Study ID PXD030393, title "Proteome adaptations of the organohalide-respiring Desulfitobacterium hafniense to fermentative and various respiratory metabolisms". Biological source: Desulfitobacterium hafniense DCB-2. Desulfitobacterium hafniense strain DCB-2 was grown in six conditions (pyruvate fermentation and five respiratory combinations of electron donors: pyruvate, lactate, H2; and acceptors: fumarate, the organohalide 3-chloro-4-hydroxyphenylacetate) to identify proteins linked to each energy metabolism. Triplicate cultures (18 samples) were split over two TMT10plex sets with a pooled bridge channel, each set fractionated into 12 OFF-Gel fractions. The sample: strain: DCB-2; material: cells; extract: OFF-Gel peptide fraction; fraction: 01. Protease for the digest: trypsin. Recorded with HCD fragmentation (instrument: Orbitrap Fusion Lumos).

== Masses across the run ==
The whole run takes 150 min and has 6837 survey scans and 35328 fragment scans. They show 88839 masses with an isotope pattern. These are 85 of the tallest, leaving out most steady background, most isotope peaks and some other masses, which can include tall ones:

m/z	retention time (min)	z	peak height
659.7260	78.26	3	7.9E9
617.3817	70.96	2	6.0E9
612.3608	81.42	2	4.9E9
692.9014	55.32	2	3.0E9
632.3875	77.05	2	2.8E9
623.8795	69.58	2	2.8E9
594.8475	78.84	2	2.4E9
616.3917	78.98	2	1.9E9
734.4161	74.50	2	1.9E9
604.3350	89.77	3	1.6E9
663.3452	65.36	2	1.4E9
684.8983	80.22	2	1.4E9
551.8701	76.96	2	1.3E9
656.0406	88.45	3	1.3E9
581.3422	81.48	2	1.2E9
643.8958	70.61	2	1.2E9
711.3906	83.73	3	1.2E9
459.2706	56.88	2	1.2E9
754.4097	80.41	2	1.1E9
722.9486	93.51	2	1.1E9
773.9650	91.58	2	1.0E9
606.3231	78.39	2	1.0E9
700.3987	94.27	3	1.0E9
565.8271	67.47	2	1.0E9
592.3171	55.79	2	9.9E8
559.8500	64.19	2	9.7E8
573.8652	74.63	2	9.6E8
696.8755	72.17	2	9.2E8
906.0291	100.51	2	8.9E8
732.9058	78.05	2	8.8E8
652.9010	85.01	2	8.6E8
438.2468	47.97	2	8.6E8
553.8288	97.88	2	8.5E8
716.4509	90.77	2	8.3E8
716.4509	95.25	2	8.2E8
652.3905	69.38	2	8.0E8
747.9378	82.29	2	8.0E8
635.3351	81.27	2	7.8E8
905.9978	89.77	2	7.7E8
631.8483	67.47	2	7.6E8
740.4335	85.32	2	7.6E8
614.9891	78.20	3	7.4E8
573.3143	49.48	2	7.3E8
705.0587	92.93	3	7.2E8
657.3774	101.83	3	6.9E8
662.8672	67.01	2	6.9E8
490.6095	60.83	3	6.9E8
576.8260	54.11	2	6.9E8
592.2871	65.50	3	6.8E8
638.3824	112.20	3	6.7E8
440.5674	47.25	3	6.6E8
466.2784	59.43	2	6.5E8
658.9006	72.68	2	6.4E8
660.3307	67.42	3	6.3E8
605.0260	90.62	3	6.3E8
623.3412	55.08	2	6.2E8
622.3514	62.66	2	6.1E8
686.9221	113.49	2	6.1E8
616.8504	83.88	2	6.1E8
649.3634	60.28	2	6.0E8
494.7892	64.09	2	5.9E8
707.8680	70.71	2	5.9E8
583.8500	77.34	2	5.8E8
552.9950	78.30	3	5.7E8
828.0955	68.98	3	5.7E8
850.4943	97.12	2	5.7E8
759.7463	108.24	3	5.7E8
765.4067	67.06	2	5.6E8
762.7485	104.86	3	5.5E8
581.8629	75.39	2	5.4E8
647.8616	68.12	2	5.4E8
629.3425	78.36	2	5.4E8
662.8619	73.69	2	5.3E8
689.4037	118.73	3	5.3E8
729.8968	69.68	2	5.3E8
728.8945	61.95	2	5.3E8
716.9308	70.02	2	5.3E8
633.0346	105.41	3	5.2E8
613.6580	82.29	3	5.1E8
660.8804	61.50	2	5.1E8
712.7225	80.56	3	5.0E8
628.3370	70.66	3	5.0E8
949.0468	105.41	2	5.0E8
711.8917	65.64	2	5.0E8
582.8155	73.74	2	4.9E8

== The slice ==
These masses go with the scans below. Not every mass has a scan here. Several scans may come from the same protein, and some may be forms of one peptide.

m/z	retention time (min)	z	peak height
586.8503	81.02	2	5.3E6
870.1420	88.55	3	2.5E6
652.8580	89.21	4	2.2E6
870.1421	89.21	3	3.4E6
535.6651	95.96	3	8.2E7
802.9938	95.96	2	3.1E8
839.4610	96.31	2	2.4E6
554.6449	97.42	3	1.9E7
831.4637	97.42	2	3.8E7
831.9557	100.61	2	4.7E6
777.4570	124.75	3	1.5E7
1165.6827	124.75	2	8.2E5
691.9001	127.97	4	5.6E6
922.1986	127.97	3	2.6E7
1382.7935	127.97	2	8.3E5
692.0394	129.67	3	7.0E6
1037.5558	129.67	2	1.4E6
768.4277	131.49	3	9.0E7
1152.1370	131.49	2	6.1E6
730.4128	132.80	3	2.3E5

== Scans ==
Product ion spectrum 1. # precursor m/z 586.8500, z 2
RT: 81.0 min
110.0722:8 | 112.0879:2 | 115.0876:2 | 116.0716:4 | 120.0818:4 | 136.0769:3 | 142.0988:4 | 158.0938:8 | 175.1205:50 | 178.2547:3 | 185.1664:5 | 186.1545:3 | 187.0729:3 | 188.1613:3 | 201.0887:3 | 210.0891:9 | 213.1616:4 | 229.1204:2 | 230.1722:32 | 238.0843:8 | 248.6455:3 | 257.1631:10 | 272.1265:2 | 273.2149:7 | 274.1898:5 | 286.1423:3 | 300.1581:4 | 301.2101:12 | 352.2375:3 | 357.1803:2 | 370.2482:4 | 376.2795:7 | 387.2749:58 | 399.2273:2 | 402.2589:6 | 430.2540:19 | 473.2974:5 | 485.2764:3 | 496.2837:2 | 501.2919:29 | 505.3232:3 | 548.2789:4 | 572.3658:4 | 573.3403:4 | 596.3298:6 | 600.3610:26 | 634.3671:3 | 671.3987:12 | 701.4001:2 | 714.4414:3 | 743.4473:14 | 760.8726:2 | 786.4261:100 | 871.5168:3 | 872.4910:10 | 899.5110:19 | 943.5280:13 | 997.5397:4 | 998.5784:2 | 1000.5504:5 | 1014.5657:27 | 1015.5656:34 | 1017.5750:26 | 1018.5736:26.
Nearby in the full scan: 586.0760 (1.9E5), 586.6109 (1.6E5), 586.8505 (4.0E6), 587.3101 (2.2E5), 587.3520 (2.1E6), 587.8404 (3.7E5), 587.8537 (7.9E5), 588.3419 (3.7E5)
Ions assigned: 112.0879 = imm R-NH3, 158.0938 = y1-NH3, 175.1205 = y1, 185.1664 = LV-CO internal, 187.0729 = AD internal, 201.0887 = EA internal, 213.1616 = LV internal, 229.1204 = DL internal, 230.1722 = tag ion, 257.1631 = y2-NH3, 273.2149 = a1, 274.1898 = y2, 286.1423 = VAD internal, 300.1581 = EAV internal, 301.2101 = b1, 357.1803 = AVAD internal, 370.2482 = y3-NH3, 387.2749 = y3, 399.2273 = VADL internal, 402.2589 = a2, 430.2540 = b2, 473.2974 = a3, 485.2764 = y4-NH3, 501.2919 = b3, 572.3658 = a4, 573.3403 = y5, 600.3610 = b4, 671.3987 = b5, 743.4473 = y7, 786.4261 = b6, 871.5168 = a7, 872.4910 = y8, 899.5110 = b7, 998.5784 = b8
Candidates, best first:
1. [+229.1629]-AEAVADLVR 99%

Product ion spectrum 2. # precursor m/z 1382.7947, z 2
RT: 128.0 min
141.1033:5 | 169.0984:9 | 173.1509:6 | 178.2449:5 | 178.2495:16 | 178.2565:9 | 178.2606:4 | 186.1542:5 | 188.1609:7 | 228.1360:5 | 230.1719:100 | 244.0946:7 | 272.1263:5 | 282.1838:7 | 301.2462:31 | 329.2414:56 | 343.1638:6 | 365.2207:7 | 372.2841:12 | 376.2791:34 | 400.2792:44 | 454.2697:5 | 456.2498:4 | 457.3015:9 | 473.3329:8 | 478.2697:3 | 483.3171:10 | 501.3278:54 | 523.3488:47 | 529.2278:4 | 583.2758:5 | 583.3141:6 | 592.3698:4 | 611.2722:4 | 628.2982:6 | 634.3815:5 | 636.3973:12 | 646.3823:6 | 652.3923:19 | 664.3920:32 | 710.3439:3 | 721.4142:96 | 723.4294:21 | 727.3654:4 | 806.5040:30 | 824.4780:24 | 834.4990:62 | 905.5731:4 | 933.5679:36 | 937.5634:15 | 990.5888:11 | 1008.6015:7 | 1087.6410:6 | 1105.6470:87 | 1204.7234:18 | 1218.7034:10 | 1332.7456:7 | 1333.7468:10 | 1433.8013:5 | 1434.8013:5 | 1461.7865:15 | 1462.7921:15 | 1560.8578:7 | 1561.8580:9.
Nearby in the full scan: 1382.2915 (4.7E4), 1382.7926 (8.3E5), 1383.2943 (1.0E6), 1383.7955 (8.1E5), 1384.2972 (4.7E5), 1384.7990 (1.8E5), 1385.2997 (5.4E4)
Ions assigned: 141.1033 = PA-CO internal, 169.0984 = PA internal, 228.1360 = LN internal, 230.1719 = tag ion, 244.0946 = NE internal, 272.1263 = VGD internal, 282.1838 = PAL internal, 301.2462 = a1, 329.2414 = b1, 343.1638 = DLN internal, 372.2841 = a2, 376.2791 = y1, 400.2792 = b2, 454.2697 = PALTA internal, 456.2498 = LNEV internal, 473.3329 = a3, 483.3171 = b3-H2O, 501.3278 = b3, 523.3488 = y2, 583.3141 = PALTAE internal, 634.3815 = y3-H2O, 636.3973 = a4, 646.3823 = b4-H2O, 652.3923 = y3, 664.3920 = b4, 721.4142 = b5, 723.4294 = y4, 806.5040 = a6, 824.4780 = y5, 834.4990 = b6, 905.5731 = a7, 933.5679 = b7, 937.5634 = y6, 990.5888 = b8, 1008.6015 = y7, 1087.6410 = y8-H2O, 1105.6470 = y8, 1204.7234 = y9, 1218.7034 = b10, 1332.7456 = b11, 1333.7468 = b11 13C, 1433.8013 = a12, 1434.8013 = a12 13C, 1461.7865 = b12, 1462.7921 = b12 13C, 1560.8578 = b13, 1561.8580 = b13 13C
Candidates, best first:
1. [+229.1629]-VATYGIVGDLNEVVPALTAEFK[+229.1629] 99%

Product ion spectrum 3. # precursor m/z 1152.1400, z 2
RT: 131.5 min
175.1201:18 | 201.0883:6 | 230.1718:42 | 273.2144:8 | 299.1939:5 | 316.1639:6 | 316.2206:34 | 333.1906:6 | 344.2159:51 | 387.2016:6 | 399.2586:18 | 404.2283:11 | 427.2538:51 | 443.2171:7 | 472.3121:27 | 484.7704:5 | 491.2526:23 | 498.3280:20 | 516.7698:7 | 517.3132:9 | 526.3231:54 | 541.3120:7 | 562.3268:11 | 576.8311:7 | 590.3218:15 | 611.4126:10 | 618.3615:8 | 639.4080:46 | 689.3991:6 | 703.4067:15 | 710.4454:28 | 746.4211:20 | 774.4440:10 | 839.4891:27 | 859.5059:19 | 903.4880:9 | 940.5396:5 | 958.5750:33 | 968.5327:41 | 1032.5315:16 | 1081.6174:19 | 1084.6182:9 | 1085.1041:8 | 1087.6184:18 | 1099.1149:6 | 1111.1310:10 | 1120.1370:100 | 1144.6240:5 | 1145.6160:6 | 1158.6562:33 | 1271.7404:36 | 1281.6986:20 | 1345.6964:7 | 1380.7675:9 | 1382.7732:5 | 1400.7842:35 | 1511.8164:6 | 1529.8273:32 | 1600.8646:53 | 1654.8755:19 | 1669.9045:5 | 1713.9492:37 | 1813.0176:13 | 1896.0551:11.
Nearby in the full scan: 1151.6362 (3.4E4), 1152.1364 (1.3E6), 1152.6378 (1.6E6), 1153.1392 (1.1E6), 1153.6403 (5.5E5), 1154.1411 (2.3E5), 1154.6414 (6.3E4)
Ions assigned: 175.1201 = y1, 201.0883 = AE internal, 230.1718 = tag ion, 316.1639 = y3-NH3, 316.2206 = a1, 333.1906 = y3, 344.2159 = b1, 387.2016 = y4-NH3, 404.2283 = y4, 427.2538 = b2-CH4SO, 443.2171 = LAEE internal, 491.2526 = b2, 517.3132 = y5, 526.3231 = b3-CH4SO, 562.3268 = a3, 590.3218 = b3, 618.3615 = y6, 639.4080 = b4-CH4SO, 689.3991 = y7, 703.4067 = b4, 710.4454 = b5-CH4SO, 746.4211 = y8, 774.4440 = b5, 839.4891 = b6-CH4SO, 859.5059 = y9, 903.4880 = b6, 958.5750 = y10, 968.5327 = b7-CH4SO, 1032.5315 = b7, 1081.6174 = b8-CH4SO, 1087.6184 = y11, 1120.1370 = precursor-CH4SO++, 1145.6160 = b8, 1158.6562 = y12, 1271.7404 = y13, 1281.6986 = b10-CH4SO, 1345.6964 = b10, 1380.7675 = b11-CH4SO, 1382.7732 = y14-H2O, 1400.7842 = y14, 1511.8164 = y15-H2O, 1529.8273 = y15, 1600.8646 = y16, 1713.9492 = y17, 1813.0176 = y18, 1896.0551 = y19-CH4SO
Candidates, best first:
1. [+229.1629]-NM[+15.9949]VLAEELAEVLGATLAGTR 99%

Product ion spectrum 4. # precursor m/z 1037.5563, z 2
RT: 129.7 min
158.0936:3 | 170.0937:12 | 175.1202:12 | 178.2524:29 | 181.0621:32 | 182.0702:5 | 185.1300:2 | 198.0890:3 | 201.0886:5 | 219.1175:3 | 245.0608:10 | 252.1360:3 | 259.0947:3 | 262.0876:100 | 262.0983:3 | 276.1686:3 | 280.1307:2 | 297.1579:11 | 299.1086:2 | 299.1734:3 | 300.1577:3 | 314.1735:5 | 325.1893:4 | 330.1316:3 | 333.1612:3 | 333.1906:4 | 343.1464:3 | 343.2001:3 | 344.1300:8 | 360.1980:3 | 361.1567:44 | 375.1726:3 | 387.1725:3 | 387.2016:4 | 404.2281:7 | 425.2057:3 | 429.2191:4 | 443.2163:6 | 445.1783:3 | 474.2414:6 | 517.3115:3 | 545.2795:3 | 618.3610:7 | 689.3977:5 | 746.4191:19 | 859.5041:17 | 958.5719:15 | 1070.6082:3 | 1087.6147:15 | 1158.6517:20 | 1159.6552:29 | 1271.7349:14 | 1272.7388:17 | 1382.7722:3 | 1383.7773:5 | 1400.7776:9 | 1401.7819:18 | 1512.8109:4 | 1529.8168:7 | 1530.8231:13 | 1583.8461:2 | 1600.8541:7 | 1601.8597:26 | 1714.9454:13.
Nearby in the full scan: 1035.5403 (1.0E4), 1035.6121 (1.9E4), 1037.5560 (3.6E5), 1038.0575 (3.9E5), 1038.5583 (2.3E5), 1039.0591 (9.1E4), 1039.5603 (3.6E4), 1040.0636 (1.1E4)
Against scan 3, this peptide measures about 229.17 Da lighter. Recurring here: scan 3's y9, y10, y11, y12, y13, y14, y15 and y16. Moved by the same mass: that scan's b2 to 262.0876, b3 to 361.1567, b4 to 474.2414, b5 to 545.2795.
Ions assigned: 158.0936 = y1-NH3, 175.1202 = y1, 185.1300 = LA internal, 198.0890 = b2-CH4SO, 201.0886 = AE internal, 245.0608 = b2-NH3, 259.0947 = EE internal, 262.0876 = b2, 276.1686 = y2, 297.1579 = b3-CH4SO, 300.1577 = AEV internal, 314.1735 = LAE internal, 330.1316 = AEE internal, 333.1612 = a3, 333.1906 = y3, 343.1464 = b3-H2O, 343.2001 = LGAT internal, 344.1300 = b3-NH3, 360.1980 = M[+15.9949]VL internal, 361.1567 = b3, 387.2016 = y4-NH3, 404.2281 = y4, 443.2163 = LAEE internal, 474.2414 = b4, 517.3115 = y5, 545.2795 = b5, 618.3610 = y6, 689.3977 = y7, 746.4191 = y8, 859.5041 = y9, 958.5719 = y10, 1087.6147 = y11, 1158.6517 = y12, 1271.7349 = y13, 1272.7388 = y13 13C, 1382.7722 = y14-H2O, 1383.7773 = y14-H2O 13C, 1400.7776 = y14, 1512.8109 = y15-NH3, 1529.8168 = y15, 1583.8461 = y16-NH3, 1600.8541 = y16
Candidates, best first:
1. NM[+15.9949]VLAEELAEVLGATLAGTR 99%

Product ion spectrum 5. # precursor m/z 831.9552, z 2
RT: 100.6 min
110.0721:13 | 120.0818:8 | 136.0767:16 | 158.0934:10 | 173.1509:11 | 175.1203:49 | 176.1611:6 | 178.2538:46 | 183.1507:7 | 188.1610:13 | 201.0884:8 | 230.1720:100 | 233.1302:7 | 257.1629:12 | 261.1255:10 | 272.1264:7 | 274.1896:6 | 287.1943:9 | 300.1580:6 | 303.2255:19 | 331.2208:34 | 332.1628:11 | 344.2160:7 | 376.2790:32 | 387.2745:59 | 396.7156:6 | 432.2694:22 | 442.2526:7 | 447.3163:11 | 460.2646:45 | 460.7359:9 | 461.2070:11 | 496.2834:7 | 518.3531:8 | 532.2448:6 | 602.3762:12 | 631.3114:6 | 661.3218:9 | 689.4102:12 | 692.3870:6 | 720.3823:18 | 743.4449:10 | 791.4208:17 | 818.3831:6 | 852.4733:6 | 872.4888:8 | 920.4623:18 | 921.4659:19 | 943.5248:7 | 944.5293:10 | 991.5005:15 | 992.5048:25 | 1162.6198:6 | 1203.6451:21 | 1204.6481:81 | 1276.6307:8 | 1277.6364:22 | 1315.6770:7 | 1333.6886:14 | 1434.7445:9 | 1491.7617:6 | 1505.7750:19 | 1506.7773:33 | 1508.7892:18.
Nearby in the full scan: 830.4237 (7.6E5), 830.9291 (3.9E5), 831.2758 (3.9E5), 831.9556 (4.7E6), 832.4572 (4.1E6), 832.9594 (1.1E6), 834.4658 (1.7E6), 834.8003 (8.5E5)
Compared with scan 1, this peptide measures about 490.21 Da heavier. Shared peaks include that scan's y1, y2, y3, y7 and y8. Shifted by that mass: that scan's b1 to 791.4208 (b5 here), b2 to 920.4623 (b6 here), b3 to 991.5005 (b7 here), b6 to 1276.6307 (b10 here).
Ions assigned: 136.0767 = imm Y, 158.0934 = y1-NH3, 175.1203 = y1, 230.1720 = tag ion, 257.1629 = y2-NH3, 272.1264 = AEA internal, 274.1896 = y2, 300.1580 = EAV internal, 303.2255 = a1, 331.2208 = b1, 332.1628 = PYA internal, 387.2745 = y3, 432.2694 = a2, 442.2526 = b2-H2O, 460.2646 = b2, 461.2070 = Q[+0.9840]PYA internal, 532.2448 = PYAEA internal, 631.3114 = PYAEAV internal, 692.3870 = a4, 720.3823 = b4, 743.4449 = y7, 791.4208 = b5, 872.4888 = y8, 920.4623 = b6, 921.4659 = b6 13C, 943.5248 = y9, 991.5005 = b7, 1203.6451 = y11, 1276.6307 = b10
Candidates, best first:
1. [+229.1629]-TQ[+0.9840]PYAEAVADLVR 99%

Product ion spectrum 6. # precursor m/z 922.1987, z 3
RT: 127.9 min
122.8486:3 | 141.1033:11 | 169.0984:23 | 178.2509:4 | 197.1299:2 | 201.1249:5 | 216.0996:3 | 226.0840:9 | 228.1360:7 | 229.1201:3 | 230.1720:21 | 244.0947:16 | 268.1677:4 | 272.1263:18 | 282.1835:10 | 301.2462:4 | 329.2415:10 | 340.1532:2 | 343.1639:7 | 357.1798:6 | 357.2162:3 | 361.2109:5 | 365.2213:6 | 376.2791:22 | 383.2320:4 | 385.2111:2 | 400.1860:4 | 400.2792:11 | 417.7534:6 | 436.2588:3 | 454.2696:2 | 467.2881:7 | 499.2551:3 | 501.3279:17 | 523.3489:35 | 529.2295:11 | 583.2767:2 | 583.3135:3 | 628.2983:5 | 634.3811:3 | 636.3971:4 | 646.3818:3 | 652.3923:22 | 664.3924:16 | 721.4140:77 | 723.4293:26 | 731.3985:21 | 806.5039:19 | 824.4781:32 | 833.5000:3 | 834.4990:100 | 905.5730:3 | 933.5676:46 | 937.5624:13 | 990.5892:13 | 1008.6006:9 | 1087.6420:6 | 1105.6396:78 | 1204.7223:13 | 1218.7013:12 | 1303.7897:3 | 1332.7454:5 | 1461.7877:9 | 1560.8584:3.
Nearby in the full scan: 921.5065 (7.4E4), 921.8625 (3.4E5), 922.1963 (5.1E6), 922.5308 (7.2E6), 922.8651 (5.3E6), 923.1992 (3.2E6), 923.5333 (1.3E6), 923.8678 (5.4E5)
Same neutral mass as scan 2, in a different charge state and at about the same time. Shared peaks include that scan's y1, y2, y3, y4, y5, y6, y7 and y9.
Ions assigned: 141.1033 = PA-CO internal, 169.0984 = PA internal, 197.1299 = VP internal, 201.1249 = DL-CO internal, 216.0996 = NE-CO internal, 226.0840 = NE-H2O internal, 228.1360 = LN internal, 229.1201 = DL internal, 230.1720 = tag ion, 244.0947 = NE internal, 268.1677 = VPA internal, 272.1263 = VGD internal, 282.1835 = PAL internal, 301.2462 = a1, 329.2415 = b1, 343.1639 = DLN internal, 357.1798 = LNE internal, 357.2162 = ALTA internal, 376.2791 = y1, 383.2320 = PALT internal, 385.2111 = IVGD internal, 400.1860 = GDLN internal, 400.2792 = b2, 454.2696 = PALTA internal, 501.3279 = b3, 523.3489 = y2, 583.3135 = PALTAE internal, 634.3811 = y3-H2O, 636.3971 = a4, 646.3818 = b4-H2O, 652.3923 = y3, 664.3924 = b4, 721.4140 = b5, 723.4293 = y4, 806.5039 = a6, 824.4781 = y5, 834.4990 = b6, 905.5730 = a7, 933.5676 = b7, 937.5624 = y6, 990.5892 = b8, 1008.6006 = y7, 1087.6420 = y8-H2O, 1204.7223 = y9, 1218.7013 = b10, 1303.7897 = y10, 1332.7454 = b11, 1461.7877 = b12, 1560.8584 = b13
Candidates, best first:
1. [+229.1629]-VATYGIVGDLNEVVPALTAEFK[+229.1629] 99%

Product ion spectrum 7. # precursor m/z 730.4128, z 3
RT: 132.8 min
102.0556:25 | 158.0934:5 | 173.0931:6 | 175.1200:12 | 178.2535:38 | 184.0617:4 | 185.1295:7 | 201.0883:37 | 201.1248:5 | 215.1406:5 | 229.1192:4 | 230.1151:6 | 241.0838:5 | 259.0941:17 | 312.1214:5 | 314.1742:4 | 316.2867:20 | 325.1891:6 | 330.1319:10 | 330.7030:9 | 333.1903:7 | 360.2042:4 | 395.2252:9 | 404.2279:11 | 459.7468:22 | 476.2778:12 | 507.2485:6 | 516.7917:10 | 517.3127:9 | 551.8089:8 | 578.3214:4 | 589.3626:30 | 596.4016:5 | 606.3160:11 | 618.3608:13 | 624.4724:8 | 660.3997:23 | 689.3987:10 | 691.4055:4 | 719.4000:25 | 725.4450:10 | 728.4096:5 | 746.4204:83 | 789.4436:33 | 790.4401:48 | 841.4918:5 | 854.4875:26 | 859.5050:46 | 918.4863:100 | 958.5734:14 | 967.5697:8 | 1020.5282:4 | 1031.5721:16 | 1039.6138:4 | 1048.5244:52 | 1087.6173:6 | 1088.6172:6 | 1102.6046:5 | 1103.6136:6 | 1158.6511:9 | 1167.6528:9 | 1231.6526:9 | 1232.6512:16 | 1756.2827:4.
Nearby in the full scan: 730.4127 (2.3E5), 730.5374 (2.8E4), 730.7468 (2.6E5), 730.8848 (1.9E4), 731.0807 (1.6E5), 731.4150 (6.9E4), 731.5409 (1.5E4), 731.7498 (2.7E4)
Compared with scan 3, this peptide measures about 114.05 Da lighter. Recurring here: scan 3's y5, y6, y7, y8, y9, y10, y11 and y12. Shifted by that mass: that scan's b3 to 476.2778 (b2 here), b4 to 589.3626 (b3 here), b5 to 660.3997 (b4 here), b6 to 789.4436 (b5 here), b7 to 918.4863 (b6 here).
Ions assigned: 102.0556 = imm E, 158.0934 = y1-NH3, 173.0931 = AT internal, 175.1200 = y1, 185.1295 = LA internal, 201.0883 = AE internal, 201.1248 = EV-CO internal, 215.1406 = TL internal, 229.1192 = EV internal, 230.1151 = GAT internal, 241.0838 = EE-H2O internal, 259.0941 = EE internal, 312.1214 = AEE-H2O internal, 314.1742 = LAE internal, 330.1319 = AEE internal, 333.1903 = y3, 404.2279 = y4, 476.2778 = b2, 517.3127 = y5, 589.3626 = b3, 596.4016 = b4-CH4SO, 618.3608 = y6, 660.3997 = b4, 689.3987 = y7, 725.4450 = b5-CH4SO, 728.4096 = y8-H2O, 746.4204 = y8, 789.4436 = b5, 841.4918 = y9-H2O, 854.4875 = b6-CH4SO, 859.5050 = y9, 918.4863 = b6, 958.5734 = y10, 967.5697 = b7-CH4SO, 1031.5721 = b7, 1087.6173 = y11, 1088.6172 = y11 13C, 1102.6046 = b8, 1103.6136 = b8 13C, 1158.6511 = y12, 1167.6528 = b9-CH4SO, 1231.6526 = b9
Candidates, best first:
1. [+229.1629]-M[+15.9949]VLAEELAEVLGATLAGTR 99%

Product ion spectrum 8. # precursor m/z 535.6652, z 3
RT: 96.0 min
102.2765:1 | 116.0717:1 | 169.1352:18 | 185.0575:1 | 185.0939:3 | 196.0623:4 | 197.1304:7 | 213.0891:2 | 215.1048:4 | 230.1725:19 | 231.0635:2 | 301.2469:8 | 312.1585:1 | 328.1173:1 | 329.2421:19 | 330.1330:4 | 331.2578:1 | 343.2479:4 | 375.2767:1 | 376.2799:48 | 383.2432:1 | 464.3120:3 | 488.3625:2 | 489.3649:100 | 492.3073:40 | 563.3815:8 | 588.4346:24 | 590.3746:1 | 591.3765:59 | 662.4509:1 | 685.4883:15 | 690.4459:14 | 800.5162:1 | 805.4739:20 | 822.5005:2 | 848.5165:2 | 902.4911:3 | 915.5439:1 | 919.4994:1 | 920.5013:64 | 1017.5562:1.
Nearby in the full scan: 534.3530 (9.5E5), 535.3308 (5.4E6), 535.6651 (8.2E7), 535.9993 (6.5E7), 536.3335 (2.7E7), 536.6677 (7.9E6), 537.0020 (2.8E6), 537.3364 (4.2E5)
Ions assigned: 169.1352 = PV-CO internal, 185.0939 = DP-CO internal, 197.1304 = PV internal, 213.0891 = DP internal, 215.1048 = VD internal, 230.1725 = tag ion, 231.0635 = DD internal, 301.2469 = a1, 312.1585 = DPV internal, 328.1173 = DDP internal, 329.2421 = b1, 330.1330 = VDD internal, 343.2479 = y4++, 376.2799 = y1, 464.3120 = a2, 489.3649 = y2, 492.3073 = b2, 563.3815 = a3, 588.4346 = y3, 591.3765 = b3, 662.4509 = a4, 685.4883 = y4, 690.4459 = b4, 800.5162 = y5, 805.4739 = b5, 902.4911 = b6-H2O, 915.5439 = y6, 920.5013 = b6, 1017.5562 = b7
Candidates, best first:
1. [+229.1629]-VYVVDDPVLK[+229.1629] 99%

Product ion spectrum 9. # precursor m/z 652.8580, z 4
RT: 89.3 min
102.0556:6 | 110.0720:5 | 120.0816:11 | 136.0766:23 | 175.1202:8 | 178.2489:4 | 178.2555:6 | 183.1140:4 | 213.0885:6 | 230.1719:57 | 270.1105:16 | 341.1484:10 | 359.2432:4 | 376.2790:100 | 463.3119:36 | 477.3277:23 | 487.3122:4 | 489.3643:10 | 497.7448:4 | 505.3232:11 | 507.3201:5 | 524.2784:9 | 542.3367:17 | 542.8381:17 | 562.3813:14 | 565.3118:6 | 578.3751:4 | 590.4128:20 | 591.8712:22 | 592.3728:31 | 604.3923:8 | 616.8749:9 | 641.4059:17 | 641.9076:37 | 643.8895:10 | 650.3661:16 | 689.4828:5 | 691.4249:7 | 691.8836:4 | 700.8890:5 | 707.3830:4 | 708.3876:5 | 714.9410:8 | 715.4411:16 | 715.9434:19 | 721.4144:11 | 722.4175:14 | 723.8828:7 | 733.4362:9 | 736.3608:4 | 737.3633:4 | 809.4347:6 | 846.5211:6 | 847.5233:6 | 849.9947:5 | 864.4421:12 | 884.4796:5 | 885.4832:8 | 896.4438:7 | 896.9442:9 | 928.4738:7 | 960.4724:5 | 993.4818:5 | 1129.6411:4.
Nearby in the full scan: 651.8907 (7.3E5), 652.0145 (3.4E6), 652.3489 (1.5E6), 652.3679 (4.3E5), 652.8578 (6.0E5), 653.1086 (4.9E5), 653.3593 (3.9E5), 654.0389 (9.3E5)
Ions assigned: 102.0556 = imm E, 230.1719 = tag ion, 376.2790 = y1, 477.3277 = y2, 565.3118 = b8++, 590.4128 = y3, 650.3661 = b10++, 689.4828 = y4, 723.8828 = b11++, 896.4438 = b14++, 896.9442 = b14++ 13C, 960.4724 = b15++
Candidates, best first:
1. [+229.1629]-TGEVVREELGM[+15.9949]TEDQVLTK[+229.1629] 90%

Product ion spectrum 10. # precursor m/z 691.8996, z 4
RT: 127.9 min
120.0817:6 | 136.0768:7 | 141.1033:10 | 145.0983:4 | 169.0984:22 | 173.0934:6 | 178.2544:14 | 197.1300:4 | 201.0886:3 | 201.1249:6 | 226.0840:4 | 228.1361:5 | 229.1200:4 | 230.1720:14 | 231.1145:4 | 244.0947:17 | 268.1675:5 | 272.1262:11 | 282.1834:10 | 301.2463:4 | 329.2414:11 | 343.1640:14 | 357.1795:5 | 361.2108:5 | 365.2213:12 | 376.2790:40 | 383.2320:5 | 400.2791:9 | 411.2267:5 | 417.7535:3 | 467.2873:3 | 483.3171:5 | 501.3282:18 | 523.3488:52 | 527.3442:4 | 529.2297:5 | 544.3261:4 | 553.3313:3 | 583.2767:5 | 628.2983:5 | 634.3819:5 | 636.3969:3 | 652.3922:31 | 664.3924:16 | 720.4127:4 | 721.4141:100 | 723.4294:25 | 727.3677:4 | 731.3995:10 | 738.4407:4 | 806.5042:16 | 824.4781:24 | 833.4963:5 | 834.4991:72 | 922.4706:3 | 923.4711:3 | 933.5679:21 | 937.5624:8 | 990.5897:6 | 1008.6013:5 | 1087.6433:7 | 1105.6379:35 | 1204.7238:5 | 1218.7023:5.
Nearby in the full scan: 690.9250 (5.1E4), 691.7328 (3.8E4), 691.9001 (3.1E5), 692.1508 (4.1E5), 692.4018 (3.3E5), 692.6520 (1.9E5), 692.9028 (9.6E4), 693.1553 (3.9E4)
Same neutral mass as scan 6, in a different charge state and at about the same time. The peaks in common include that scan's y1, y2, y3, y4, y5, y6, y7 and y9.
Ions assigned: 120.0817 = imm F, 136.0768 = imm Y, 141.1033 = PA-CO internal, 145.0983 = AT-CO internal, 169.0984 = PA internal, 173.0934 = AT internal, 197.1300 = VP internal, 201.0886 = AE internal, 201.1249 = DL-CO internal, 226.0840 = NE-H2O internal, 228.1361 = LN internal, 229.1200 = DL internal, 230.1720 = tag ion, 244.0947 = NE internal, 268.1675 = VPA internal, 272.1262 = VGD internal, 282.1834 = PAL internal, 301.2463 = a1, 329.2414 = b1, 343.1640 = DLN internal, 357.1795 = LNE internal, 376.2790 = y1, 383.2320 = PALT internal, 400.2791 = b2, 483.3171 = b3-H2O, 501.3282 = b3, 523.3488 = y2, 544.3261 = y8-H2O++, 553.3313 = y8++, 634.3819 = y3-H2O, 636.3969 = a4, 652.3922 = y3, 664.3924 = b4, 721.4141 = b5, 723.4294 = y4, 806.5042 = a6, 824.4781 = y5, 834.4991 = b6, 933.5679 = b7, 937.5624 = y6, 990.5897 = b8, 1008.6013 = y7, 1087.6433 = y8-H2O, 1204.7238 = y9, 1218.7023 = b10
Candidates, best first:
1. [+229.1629]-VATYGIVGDLNEVVPALTAEFK[+229.1629] 99%

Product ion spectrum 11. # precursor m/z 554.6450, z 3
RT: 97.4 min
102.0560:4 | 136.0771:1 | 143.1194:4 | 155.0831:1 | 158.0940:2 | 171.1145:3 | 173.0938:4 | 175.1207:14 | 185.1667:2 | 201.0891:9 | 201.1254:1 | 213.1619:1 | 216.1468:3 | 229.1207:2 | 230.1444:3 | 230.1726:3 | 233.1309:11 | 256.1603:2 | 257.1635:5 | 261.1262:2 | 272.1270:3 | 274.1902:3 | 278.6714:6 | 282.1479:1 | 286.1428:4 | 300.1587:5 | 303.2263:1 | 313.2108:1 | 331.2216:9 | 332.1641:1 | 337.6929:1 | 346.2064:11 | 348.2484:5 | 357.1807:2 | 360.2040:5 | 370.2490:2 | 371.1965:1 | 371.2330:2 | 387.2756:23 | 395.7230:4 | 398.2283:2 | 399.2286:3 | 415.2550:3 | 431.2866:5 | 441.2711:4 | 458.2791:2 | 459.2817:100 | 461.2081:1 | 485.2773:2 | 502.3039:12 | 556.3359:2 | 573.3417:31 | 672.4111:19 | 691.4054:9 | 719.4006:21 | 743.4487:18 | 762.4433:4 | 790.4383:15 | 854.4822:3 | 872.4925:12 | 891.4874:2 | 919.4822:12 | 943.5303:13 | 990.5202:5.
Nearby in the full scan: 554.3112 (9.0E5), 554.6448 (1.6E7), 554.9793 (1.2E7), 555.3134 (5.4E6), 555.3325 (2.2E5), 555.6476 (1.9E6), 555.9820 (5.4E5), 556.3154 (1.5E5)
Against scan 5, the neutral mass is about 0.98 Da lighter. Recurring here: that scan's b1, y1, y2, y3, y7, y8 and y9. Moved by the same mass: scan 5's b2 to 459.2817, b4 to 719.4006, b5 to 790.4383, b6 to 919.4822, b7 to 990.5202.
Ions assigned: 102.0560 = imm E, 136.0771 = imm Y, 143.1194 = AV-CO internal, 158.0940 = y1-NH3, 171.1145 = AV internal, 173.0938 = AE-CO internal, 175.1207 = y1, 185.1667 = LV-CO internal, 201.0891 = AE internal, 201.1254 = DL-CO internal, 213.1619 = LV internal, 229.1207 = DL internal, 230.1726 = tag ion, 233.1309 = PY-CO internal, 257.1635 = y2-NH3, 261.1262 = PY internal, 272.1270 = AEA internal, 274.1902 = y2, 282.1479 = EAV-H2O internal, 286.1428 = VAD internal, 300.1587 = EAV internal, 303.2263 = a1, 331.2216 = b1, 332.1641 = PYA internal, 357.1807 = AVAD internal, 370.2490 = y3-NH3, 371.1965 = AEAV internal, 387.2756 = y3, 399.2286 = VADL internal, 431.2866 = a2, 441.2711 = b2-H2O, 459.2817 = b2, 461.2081 = PYAE internal, 485.2773 = y4-NH3, 502.3039 = y4, 556.3359 = b3, 573.3417 = y5, 672.4111 = y6, 691.4054 = a4, 719.4006 = b4, 743.4487 = y7, 762.4433 = a5, 790.4383 = b5, 854.4822 = y8-H2O, 872.4925 = y8, 891.4874 = a6, 919.4822 = b6, 943.5303 = y9, 990.5202 = b7
Candidates, best first:
1. [+229.1629]-TQPYAEAVADLVR 99%

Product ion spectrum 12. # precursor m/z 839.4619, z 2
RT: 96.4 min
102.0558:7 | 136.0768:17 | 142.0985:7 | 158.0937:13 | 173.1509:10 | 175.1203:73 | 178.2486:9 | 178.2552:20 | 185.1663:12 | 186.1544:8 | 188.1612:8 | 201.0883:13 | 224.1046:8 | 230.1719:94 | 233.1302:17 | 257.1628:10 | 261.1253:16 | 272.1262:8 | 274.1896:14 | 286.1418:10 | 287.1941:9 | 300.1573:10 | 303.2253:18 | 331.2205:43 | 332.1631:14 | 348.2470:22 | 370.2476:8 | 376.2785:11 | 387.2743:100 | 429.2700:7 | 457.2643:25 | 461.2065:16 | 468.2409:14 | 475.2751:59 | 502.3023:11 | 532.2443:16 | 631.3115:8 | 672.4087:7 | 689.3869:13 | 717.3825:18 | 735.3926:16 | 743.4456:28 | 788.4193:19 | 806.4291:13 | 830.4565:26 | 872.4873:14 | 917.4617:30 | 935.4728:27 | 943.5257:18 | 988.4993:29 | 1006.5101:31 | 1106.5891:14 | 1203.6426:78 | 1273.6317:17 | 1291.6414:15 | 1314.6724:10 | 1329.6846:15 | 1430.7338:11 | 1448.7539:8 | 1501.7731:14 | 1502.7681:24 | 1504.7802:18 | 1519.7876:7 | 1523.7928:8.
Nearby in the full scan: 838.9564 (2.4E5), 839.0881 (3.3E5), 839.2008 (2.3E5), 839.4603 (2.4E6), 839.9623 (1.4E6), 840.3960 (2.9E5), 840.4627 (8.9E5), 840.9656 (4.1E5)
Ions assigned: nothing assigned
Candidates, best first: unidentified

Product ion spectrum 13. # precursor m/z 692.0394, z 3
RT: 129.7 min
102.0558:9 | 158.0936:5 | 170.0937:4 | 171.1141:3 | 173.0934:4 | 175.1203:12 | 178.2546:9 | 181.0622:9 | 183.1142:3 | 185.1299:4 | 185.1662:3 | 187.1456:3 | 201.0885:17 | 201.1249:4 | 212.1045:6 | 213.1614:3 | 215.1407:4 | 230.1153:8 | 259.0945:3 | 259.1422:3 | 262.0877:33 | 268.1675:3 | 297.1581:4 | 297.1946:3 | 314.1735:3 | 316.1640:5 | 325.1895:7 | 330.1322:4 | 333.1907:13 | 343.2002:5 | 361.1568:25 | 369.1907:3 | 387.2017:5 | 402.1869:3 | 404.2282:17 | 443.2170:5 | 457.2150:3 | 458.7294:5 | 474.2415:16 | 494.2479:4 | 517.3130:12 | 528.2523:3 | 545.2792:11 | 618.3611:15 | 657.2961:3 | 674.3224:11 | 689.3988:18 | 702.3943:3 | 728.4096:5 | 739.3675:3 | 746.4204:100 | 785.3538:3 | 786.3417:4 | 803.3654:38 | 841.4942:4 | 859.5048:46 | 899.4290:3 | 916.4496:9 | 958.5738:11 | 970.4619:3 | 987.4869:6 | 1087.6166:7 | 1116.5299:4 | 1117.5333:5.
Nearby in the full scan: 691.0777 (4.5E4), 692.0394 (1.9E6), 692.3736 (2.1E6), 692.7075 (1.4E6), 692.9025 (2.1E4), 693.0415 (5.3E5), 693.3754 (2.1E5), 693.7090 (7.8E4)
The same neutral mass as scan 4, in a different charge state and at about the same time. The peaks in common include scan 4's y4, y5, y6, y7, y8, y9, y10 and y11.
Ions assigned: 102.0558 = imm E, 158.0936 = y1-NH3, 171.1141 = LG internal, 173.0934 = AT internal, 175.1203 = y1, 185.1299 = LA internal, 185.1662 = VL-CO internal, 187.1456 = TL-CO internal, 201.0885 = AE internal, 212.1045 = GAT-H2O internal, 213.1614 = VL internal, 215.1407 = TL internal, 230.1153 = GAT internal, 259.0945 = EE internal, 259.1422 = y2-NH3, 262.0877 = b2, 297.1581 = b3-CH4SO, 314.1735 = LAE internal, 316.1640 = y3-NH3, 330.1322 = AEE internal, 333.1907 = y3, 343.2002 = LGAT internal, 361.1568 = b3, 387.2017 = y4-NH3, 404.2282 = y4, 443.2170 = LAEE internal, 457.2150 = b4-NH3, 474.2415 = b4, 517.3130 = y5, 528.2523 = b5-NH3, 545.2792 = b5, 618.3611 = y6, 657.2961 = b6-NH3, 674.3224 = b6, 689.3988 = y7, 728.4096 = y8-H2O, 739.3675 = b7-CH4SO, 746.4204 = y8, 785.3538 = b7-H2O, 786.3417 = b7-NH3, 803.3654 = b7, 841.4942 = y9-H2O, 859.5048 = y9, 899.4290 = b8-NH3, 916.4496 = b8, 958.5738 = y10, 970.4619 = b9-NH3, 987.4869 = b9, 1087.6166 = y11, 1116.5299 = b10, 1117.5333 = b10 13C
Candidates, best first:
1. NM[+15.9949]VLAEELAEVLGATLAGTR 99%

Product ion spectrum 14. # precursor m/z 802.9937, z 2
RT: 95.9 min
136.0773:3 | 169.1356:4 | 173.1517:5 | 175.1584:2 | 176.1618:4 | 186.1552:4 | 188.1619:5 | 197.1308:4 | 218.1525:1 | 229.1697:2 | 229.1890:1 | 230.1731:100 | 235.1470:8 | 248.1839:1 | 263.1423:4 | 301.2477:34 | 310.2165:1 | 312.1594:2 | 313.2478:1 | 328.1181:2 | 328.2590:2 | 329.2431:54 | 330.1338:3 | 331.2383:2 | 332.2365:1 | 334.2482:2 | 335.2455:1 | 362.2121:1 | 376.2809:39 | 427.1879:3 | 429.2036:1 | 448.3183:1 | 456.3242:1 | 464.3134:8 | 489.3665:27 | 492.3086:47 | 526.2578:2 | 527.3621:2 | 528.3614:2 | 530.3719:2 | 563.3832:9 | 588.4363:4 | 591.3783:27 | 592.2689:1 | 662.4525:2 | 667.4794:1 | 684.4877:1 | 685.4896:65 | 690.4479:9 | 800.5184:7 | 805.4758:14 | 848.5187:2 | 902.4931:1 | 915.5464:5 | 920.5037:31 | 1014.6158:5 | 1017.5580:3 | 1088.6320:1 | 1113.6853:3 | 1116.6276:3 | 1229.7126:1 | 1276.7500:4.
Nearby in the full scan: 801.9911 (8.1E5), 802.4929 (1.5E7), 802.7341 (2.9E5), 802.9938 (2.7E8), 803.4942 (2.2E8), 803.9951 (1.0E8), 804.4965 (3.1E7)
The same neutral mass as scan 8, at another charge and at about the same time. Shared peaks include that scan's b6, b7, y1, y2, y3, y4, y5 and y6.
Ions assigned: 136.0773 = imm Y, 169.1356 = PV-CO internal, 197.1308 = PV internal, 230.1731 = tag ion, 235.1470 = YV-CO internal, 263.1423 = YV internal, 301.2477 = a1, 310.2165 = PVL internal, 312.1594 = DPV internal, 328.1181 = DDP internal, 329.2431 = b1, 330.1338 = VDD internal, 362.2121 = YVV internal, 376.2809 = y1, 427.1879 = VDDP internal, 429.2036 = VVDD internal, 464.3134 = a2, 489.3665 = y2, 492.3086 = b2, 563.3832 = a3, 588.4363 = y3, 591.3783 = b3, 662.4525 = a4, 667.4794 = y4-H2O, 685.4896 = y4, 690.4479 = b4, 800.5184 = y5, 805.4758 = b5, 902.4931 = b6-H2O, 915.5464 = y6, 920.5037 = b6, 1014.6158 = y7, 1017.5580 = b7, 1088.6320 = a8, 1113.6853 = y8, 1116.6276 = b8, 1229.7126 = b9, 1276.7500 = y9
Candidates, best first:
1. [+229.1629]-VYVVDDPVLK[+229.1629] 99%

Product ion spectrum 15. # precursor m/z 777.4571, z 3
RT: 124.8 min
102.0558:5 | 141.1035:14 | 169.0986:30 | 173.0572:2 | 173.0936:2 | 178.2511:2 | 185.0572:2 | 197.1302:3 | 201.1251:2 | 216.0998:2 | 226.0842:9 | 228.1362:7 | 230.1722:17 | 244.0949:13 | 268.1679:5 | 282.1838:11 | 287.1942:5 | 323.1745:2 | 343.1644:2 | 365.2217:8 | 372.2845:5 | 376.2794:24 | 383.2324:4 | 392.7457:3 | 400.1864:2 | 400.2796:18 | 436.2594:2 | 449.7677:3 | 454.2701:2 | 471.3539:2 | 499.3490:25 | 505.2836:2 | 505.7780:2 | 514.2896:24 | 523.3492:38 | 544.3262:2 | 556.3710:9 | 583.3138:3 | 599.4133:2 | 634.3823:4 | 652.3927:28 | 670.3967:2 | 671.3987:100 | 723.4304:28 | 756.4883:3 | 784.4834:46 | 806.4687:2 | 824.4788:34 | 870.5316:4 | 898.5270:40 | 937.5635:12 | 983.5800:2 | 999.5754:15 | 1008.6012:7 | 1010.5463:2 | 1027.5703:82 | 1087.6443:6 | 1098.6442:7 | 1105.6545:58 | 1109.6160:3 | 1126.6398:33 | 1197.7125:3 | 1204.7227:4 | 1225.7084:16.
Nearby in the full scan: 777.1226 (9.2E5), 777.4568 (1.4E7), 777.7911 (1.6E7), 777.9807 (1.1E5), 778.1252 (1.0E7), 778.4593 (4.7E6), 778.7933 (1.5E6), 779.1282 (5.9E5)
Compared with scan 10, this peptide measures about 434.22 Da lighter. Shared peaks include scan 10's y1, y2, y3, y4, y5, y6, y7 and y9. Moved by the same mass: scan 10's b5 to 287.1942 (b1 here), b6 to 400.2796 (b2 here), b7 to 499.3490 (b3 here), b8 to 556.3710 (b4 here), b10 to 784.4834 (b6 here).
Ions assigned: 102.0558 = imm E, 141.1035 = PA-CO internal, 169.0986 = PA internal, 173.0572 = GD internal, 173.0936 = TA internal, 197.1302 = VP internal, 216.0998 = NE-CO internal, 226.0842 = NE-H2O internal, 228.1362 = LN internal, 230.1722 = tag ion, 244.0949 = NE internal, 268.1679 = VPA internal, 282.1838 = PAL internal, 287.1942 = b1, 343.1644 = DLN internal, 372.2845 = a2, 376.2794 = y1, 383.2324 = PALT internal, 400.1864 = GDLN internal, 400.2796 = b2, 454.2701 = PALTA internal, 471.3539 = a3, 499.3490 = b3, 523.3492 = y2, 544.3262 = y8-H2O++, 556.3710 = b4, 583.3138 = PALTAE internal, 634.3823 = y3-H2O, 652.3927 = y3, 671.3987 = b5, 723.4304 = y4, 756.4883 = a6, 784.4834 = b6, 806.4687 = y5-H2O, 824.4788 = y5, 870.5316 = a7, 898.5270 = b7, 937.5635 = y6, 999.5754 = a8, 1008.6012 = y7, 1010.5463 = b8-NH3, 1027.5703 = b8, 1087.6443 = y8-H2O, 1098.6442 = a9, 1105.6545 = y8, 1109.6160 = b9-NH3, 1126.6398 = b9, 1197.7125 = a10, 1204.7227 = y9, 1225.7084 = b10
Candidates, best first:
1. [+229.1629]-GIVGDLNEVVPALTAEFK[+229.1629] 99%

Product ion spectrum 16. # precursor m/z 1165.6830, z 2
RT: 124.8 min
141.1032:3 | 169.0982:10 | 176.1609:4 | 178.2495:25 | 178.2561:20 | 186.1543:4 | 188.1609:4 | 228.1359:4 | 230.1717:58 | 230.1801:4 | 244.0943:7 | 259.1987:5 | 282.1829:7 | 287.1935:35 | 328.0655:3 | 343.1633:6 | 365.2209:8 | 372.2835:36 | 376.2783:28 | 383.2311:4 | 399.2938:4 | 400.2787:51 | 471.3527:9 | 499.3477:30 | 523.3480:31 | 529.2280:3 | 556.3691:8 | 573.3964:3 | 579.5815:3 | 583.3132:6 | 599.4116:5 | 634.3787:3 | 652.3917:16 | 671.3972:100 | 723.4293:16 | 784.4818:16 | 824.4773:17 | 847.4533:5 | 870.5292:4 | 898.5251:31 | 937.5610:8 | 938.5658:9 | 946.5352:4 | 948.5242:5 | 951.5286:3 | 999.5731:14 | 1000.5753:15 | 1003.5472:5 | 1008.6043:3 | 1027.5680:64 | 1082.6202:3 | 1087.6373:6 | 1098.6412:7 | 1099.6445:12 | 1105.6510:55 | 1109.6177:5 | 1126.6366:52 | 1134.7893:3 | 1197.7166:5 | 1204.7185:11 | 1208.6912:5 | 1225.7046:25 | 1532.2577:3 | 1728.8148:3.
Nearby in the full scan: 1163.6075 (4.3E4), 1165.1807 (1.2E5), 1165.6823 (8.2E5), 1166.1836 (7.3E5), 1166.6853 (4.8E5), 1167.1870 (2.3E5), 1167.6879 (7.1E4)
The same neutral mass as scan 15, in a different charge state and at about the same time. Shared peaks include that scan's y2, y3, y4, y5, y6, y7, y8 and y9.
Ions assigned: 141.1032 = PA-CO internal, 169.0982 = PA internal, 228.1359 = LN internal, 230.1717 = tag ion, 244.0943 = NE internal, 259.1987 = a1, 282.1829 = PAL internal, 287.1935 = b1, 343.1633 = DLN internal, 372.2835 = a2, 376.2783 = y1, 383.2311 = PALT internal, 400.2787 = b2, 471.3527 = a3, 499.3477 = b3, 523.3480 = y2, 556.3691 = b4, 583.3132 = PALTAE internal, 634.3787 = y3-H2O, 652.3917 = y3, 671.3972 = b5, 723.4293 = y4, 784.4818 = b6, 824.4773 = y5, 870.5292 = a7, 898.5251 = b7, 937.5610 = y6, 938.5658 = y6 13C, 999.5731 = a8, 1000.5753 = a8 13C, 1008.6043 = y7, 1027.5680 = b8, 1087.6373 = y8-H2O, 1098.6412 = a9, 1105.6510 = y8, 1109.6177 = b9-NH3, 1126.6366 = b9, 1197.7166 = a10, 1204.7185 = y9, 1208.6912 = b10-NH3, 1225.7046 = b10
Candidates, best first:
1. [+229.1629]-GIVGDLNEVVPALTAEFK[+229.1629] 99%

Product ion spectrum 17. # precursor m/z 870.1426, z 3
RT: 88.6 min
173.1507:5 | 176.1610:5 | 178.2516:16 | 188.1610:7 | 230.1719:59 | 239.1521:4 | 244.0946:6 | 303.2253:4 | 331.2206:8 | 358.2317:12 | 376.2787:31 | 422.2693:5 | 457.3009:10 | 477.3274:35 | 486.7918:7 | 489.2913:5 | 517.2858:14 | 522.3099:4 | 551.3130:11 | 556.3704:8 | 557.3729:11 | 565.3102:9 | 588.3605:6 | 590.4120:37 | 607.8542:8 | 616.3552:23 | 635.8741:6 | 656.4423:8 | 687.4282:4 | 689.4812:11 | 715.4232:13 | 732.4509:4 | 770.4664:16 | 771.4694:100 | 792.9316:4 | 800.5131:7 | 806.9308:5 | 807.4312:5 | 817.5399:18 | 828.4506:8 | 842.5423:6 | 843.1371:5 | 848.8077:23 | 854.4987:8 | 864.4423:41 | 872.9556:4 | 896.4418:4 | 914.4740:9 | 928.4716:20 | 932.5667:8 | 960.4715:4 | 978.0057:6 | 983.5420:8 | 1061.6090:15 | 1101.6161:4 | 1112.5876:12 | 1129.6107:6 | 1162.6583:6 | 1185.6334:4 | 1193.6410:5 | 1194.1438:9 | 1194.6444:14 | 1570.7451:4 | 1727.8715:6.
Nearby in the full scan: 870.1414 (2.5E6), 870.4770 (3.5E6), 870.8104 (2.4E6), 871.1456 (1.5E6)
The same neutral mass as scan 9, in a different charge state. The peaks in common include that scan's b8++, b14++, b15++, y1, y2, y3 and y4.
Ions assigned: 230.1719 = tag ion, 244.0946 = DQ internal, 303.2253 = a1, 331.2206 = b1, 376.2787 = y1, 477.3274 = y2, 489.2913 = a3, 517.2858 = b3, 565.3102 = b8++, 588.3605 = a4, 590.4120 = y3, 616.3552 = b4, 687.4282 = a5, 689.4812 = y4, 715.4232 = b5, 800.5131 = y5-NH3, 817.5399 = y5, 848.8077 = precursor-CH4SO+++, 854.4987 = b6-NH3, 896.4418 = b14++, 932.5667 = y6, 960.4715 = b15++, 983.5420 = b7-NH3, 1061.6090 = y7, 1101.6161 = a8, 1112.5876 = b8-NH3, 1129.6107 = b8, 1162.6583 = y8, 1727.8715 = b14-CH4SO
Candidates, best first:
1. [+229.1629]-TGEVVREELGM[+15.9949]TEDQVLTK[+229.1629] 99%

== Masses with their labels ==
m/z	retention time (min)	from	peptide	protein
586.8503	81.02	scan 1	[+229.1629]-AEAVADLVR	Electron transfer flavoprotein alpha/beta-subunit (B8FX80)
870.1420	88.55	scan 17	[+229.1629]-TGEVVREELGM[+15.9949]TEDQVLTK[+229.1629]	Electron transfer flavoprotein alpha/beta-subunit (B8FX80)
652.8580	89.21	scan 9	[+229.1629]-TGEVVREELGM[+15.9949]TEDQVLTK[+229.1629]	Electron transfer flavoprotein alpha/beta-subunit (B8FX80)
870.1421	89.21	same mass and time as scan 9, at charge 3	[+229.1629]-TGEVVREELGM[+15.9949]TEDQVLTK[+229.1629]	Electron transfer flavoprotein alpha/beta-subunit (B8FX80)
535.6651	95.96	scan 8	[+229.1629]-VYVVDDPVLK[+229.1629]	Electron transfer flavoprotein alpha/beta-subunit (B8FX80)
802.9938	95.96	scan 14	[+229.1629]-VYVVDDPVLK[+229.1629]	Electron transfer flavoprotein alpha/beta-subunit (B8FX80)
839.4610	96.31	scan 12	no label	-
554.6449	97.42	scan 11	[+229.1629]-TQPYAEAVADLVR	Electron transfer flavoprotein alpha/beta-subunit (B8FX80)
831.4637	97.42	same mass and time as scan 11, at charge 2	[+229.1629]-TQPYAEAVADLVR	Electron transfer flavoprotein alpha/beta-subunit (B8FX80)
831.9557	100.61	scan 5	[+229.1629]-TQ[+0.9840]PYAEAVADLVR	Electron transfer flavoprotein alpha/beta-subunit (B8FX80)
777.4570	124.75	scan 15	[+229.1629]-GIVGDLNEVVPALTAEFK[+229.1629]	Electron transfer flavoprotein alpha/beta-subunit (B8FX80)
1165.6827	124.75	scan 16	[+229.1629]-GIVGDLNEVVPALTAEFK[+229.1629]	Electron transfer flavoprotein alpha/beta-subunit (B8FX80)
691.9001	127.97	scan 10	[+229.1629]-VATYGIVGDLNEVVPALTAEFK[+229.1629]	Electron transfer flavoprotein alpha/beta-subunit (B8FX80)
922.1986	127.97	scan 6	[+229.1629]-VATYGIVGDLNEVVPALTAEFK[+229.1629]	Electron transfer flavoprotein alpha/beta-subunit (B8FX80)
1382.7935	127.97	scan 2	[+229.1629]-VATYGIVGDLNEVVPALTAEFK[+229.1629]	Electron transfer flavoprotein alpha/beta-subunit (B8FX80)
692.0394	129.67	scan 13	NM[+15.9949]VLAEELAEVLGATLAGTR	Electron transfer flavoprotein alpha/beta-subunit (B8FX80)
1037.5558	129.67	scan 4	NM[+15.9949]VLAEELAEVLGATLAGTR	Electron transfer flavoprotein alpha/beta-subunit (B8FX80)
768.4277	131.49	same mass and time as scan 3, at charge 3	[+229.1629]-NM[+15.9949]VLAEELAEVLGATLAGTR	Electron transfer flavoprotein alpha/beta-subunit (B8FX80)
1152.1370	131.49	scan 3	[+229.1629]-NM[+15.9949]VLAEELAEVLGATLAGTR	Electron transfer flavoprotein alpha/beta-subunit (B8FX80)
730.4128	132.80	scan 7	[+229.1629]-M[+15.9949]VLAEELAEVLGATLAGTR	Electron transfer flavoprotein alpha/beta-subunit (B8FX80)

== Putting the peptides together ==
- Scans 1, 2, 3, 4, 5, 6, 7, 8, 9, 10, 11, 13, 14, 15, 16 and 17: 8 peptides of Electron transfer flavoprotein alpha/beta-subunit (Dhaf_2775, B8FX80). These scans cover residues 155-164, 168-180, 268-286, 318-337 and 398-419 of its 428 residues.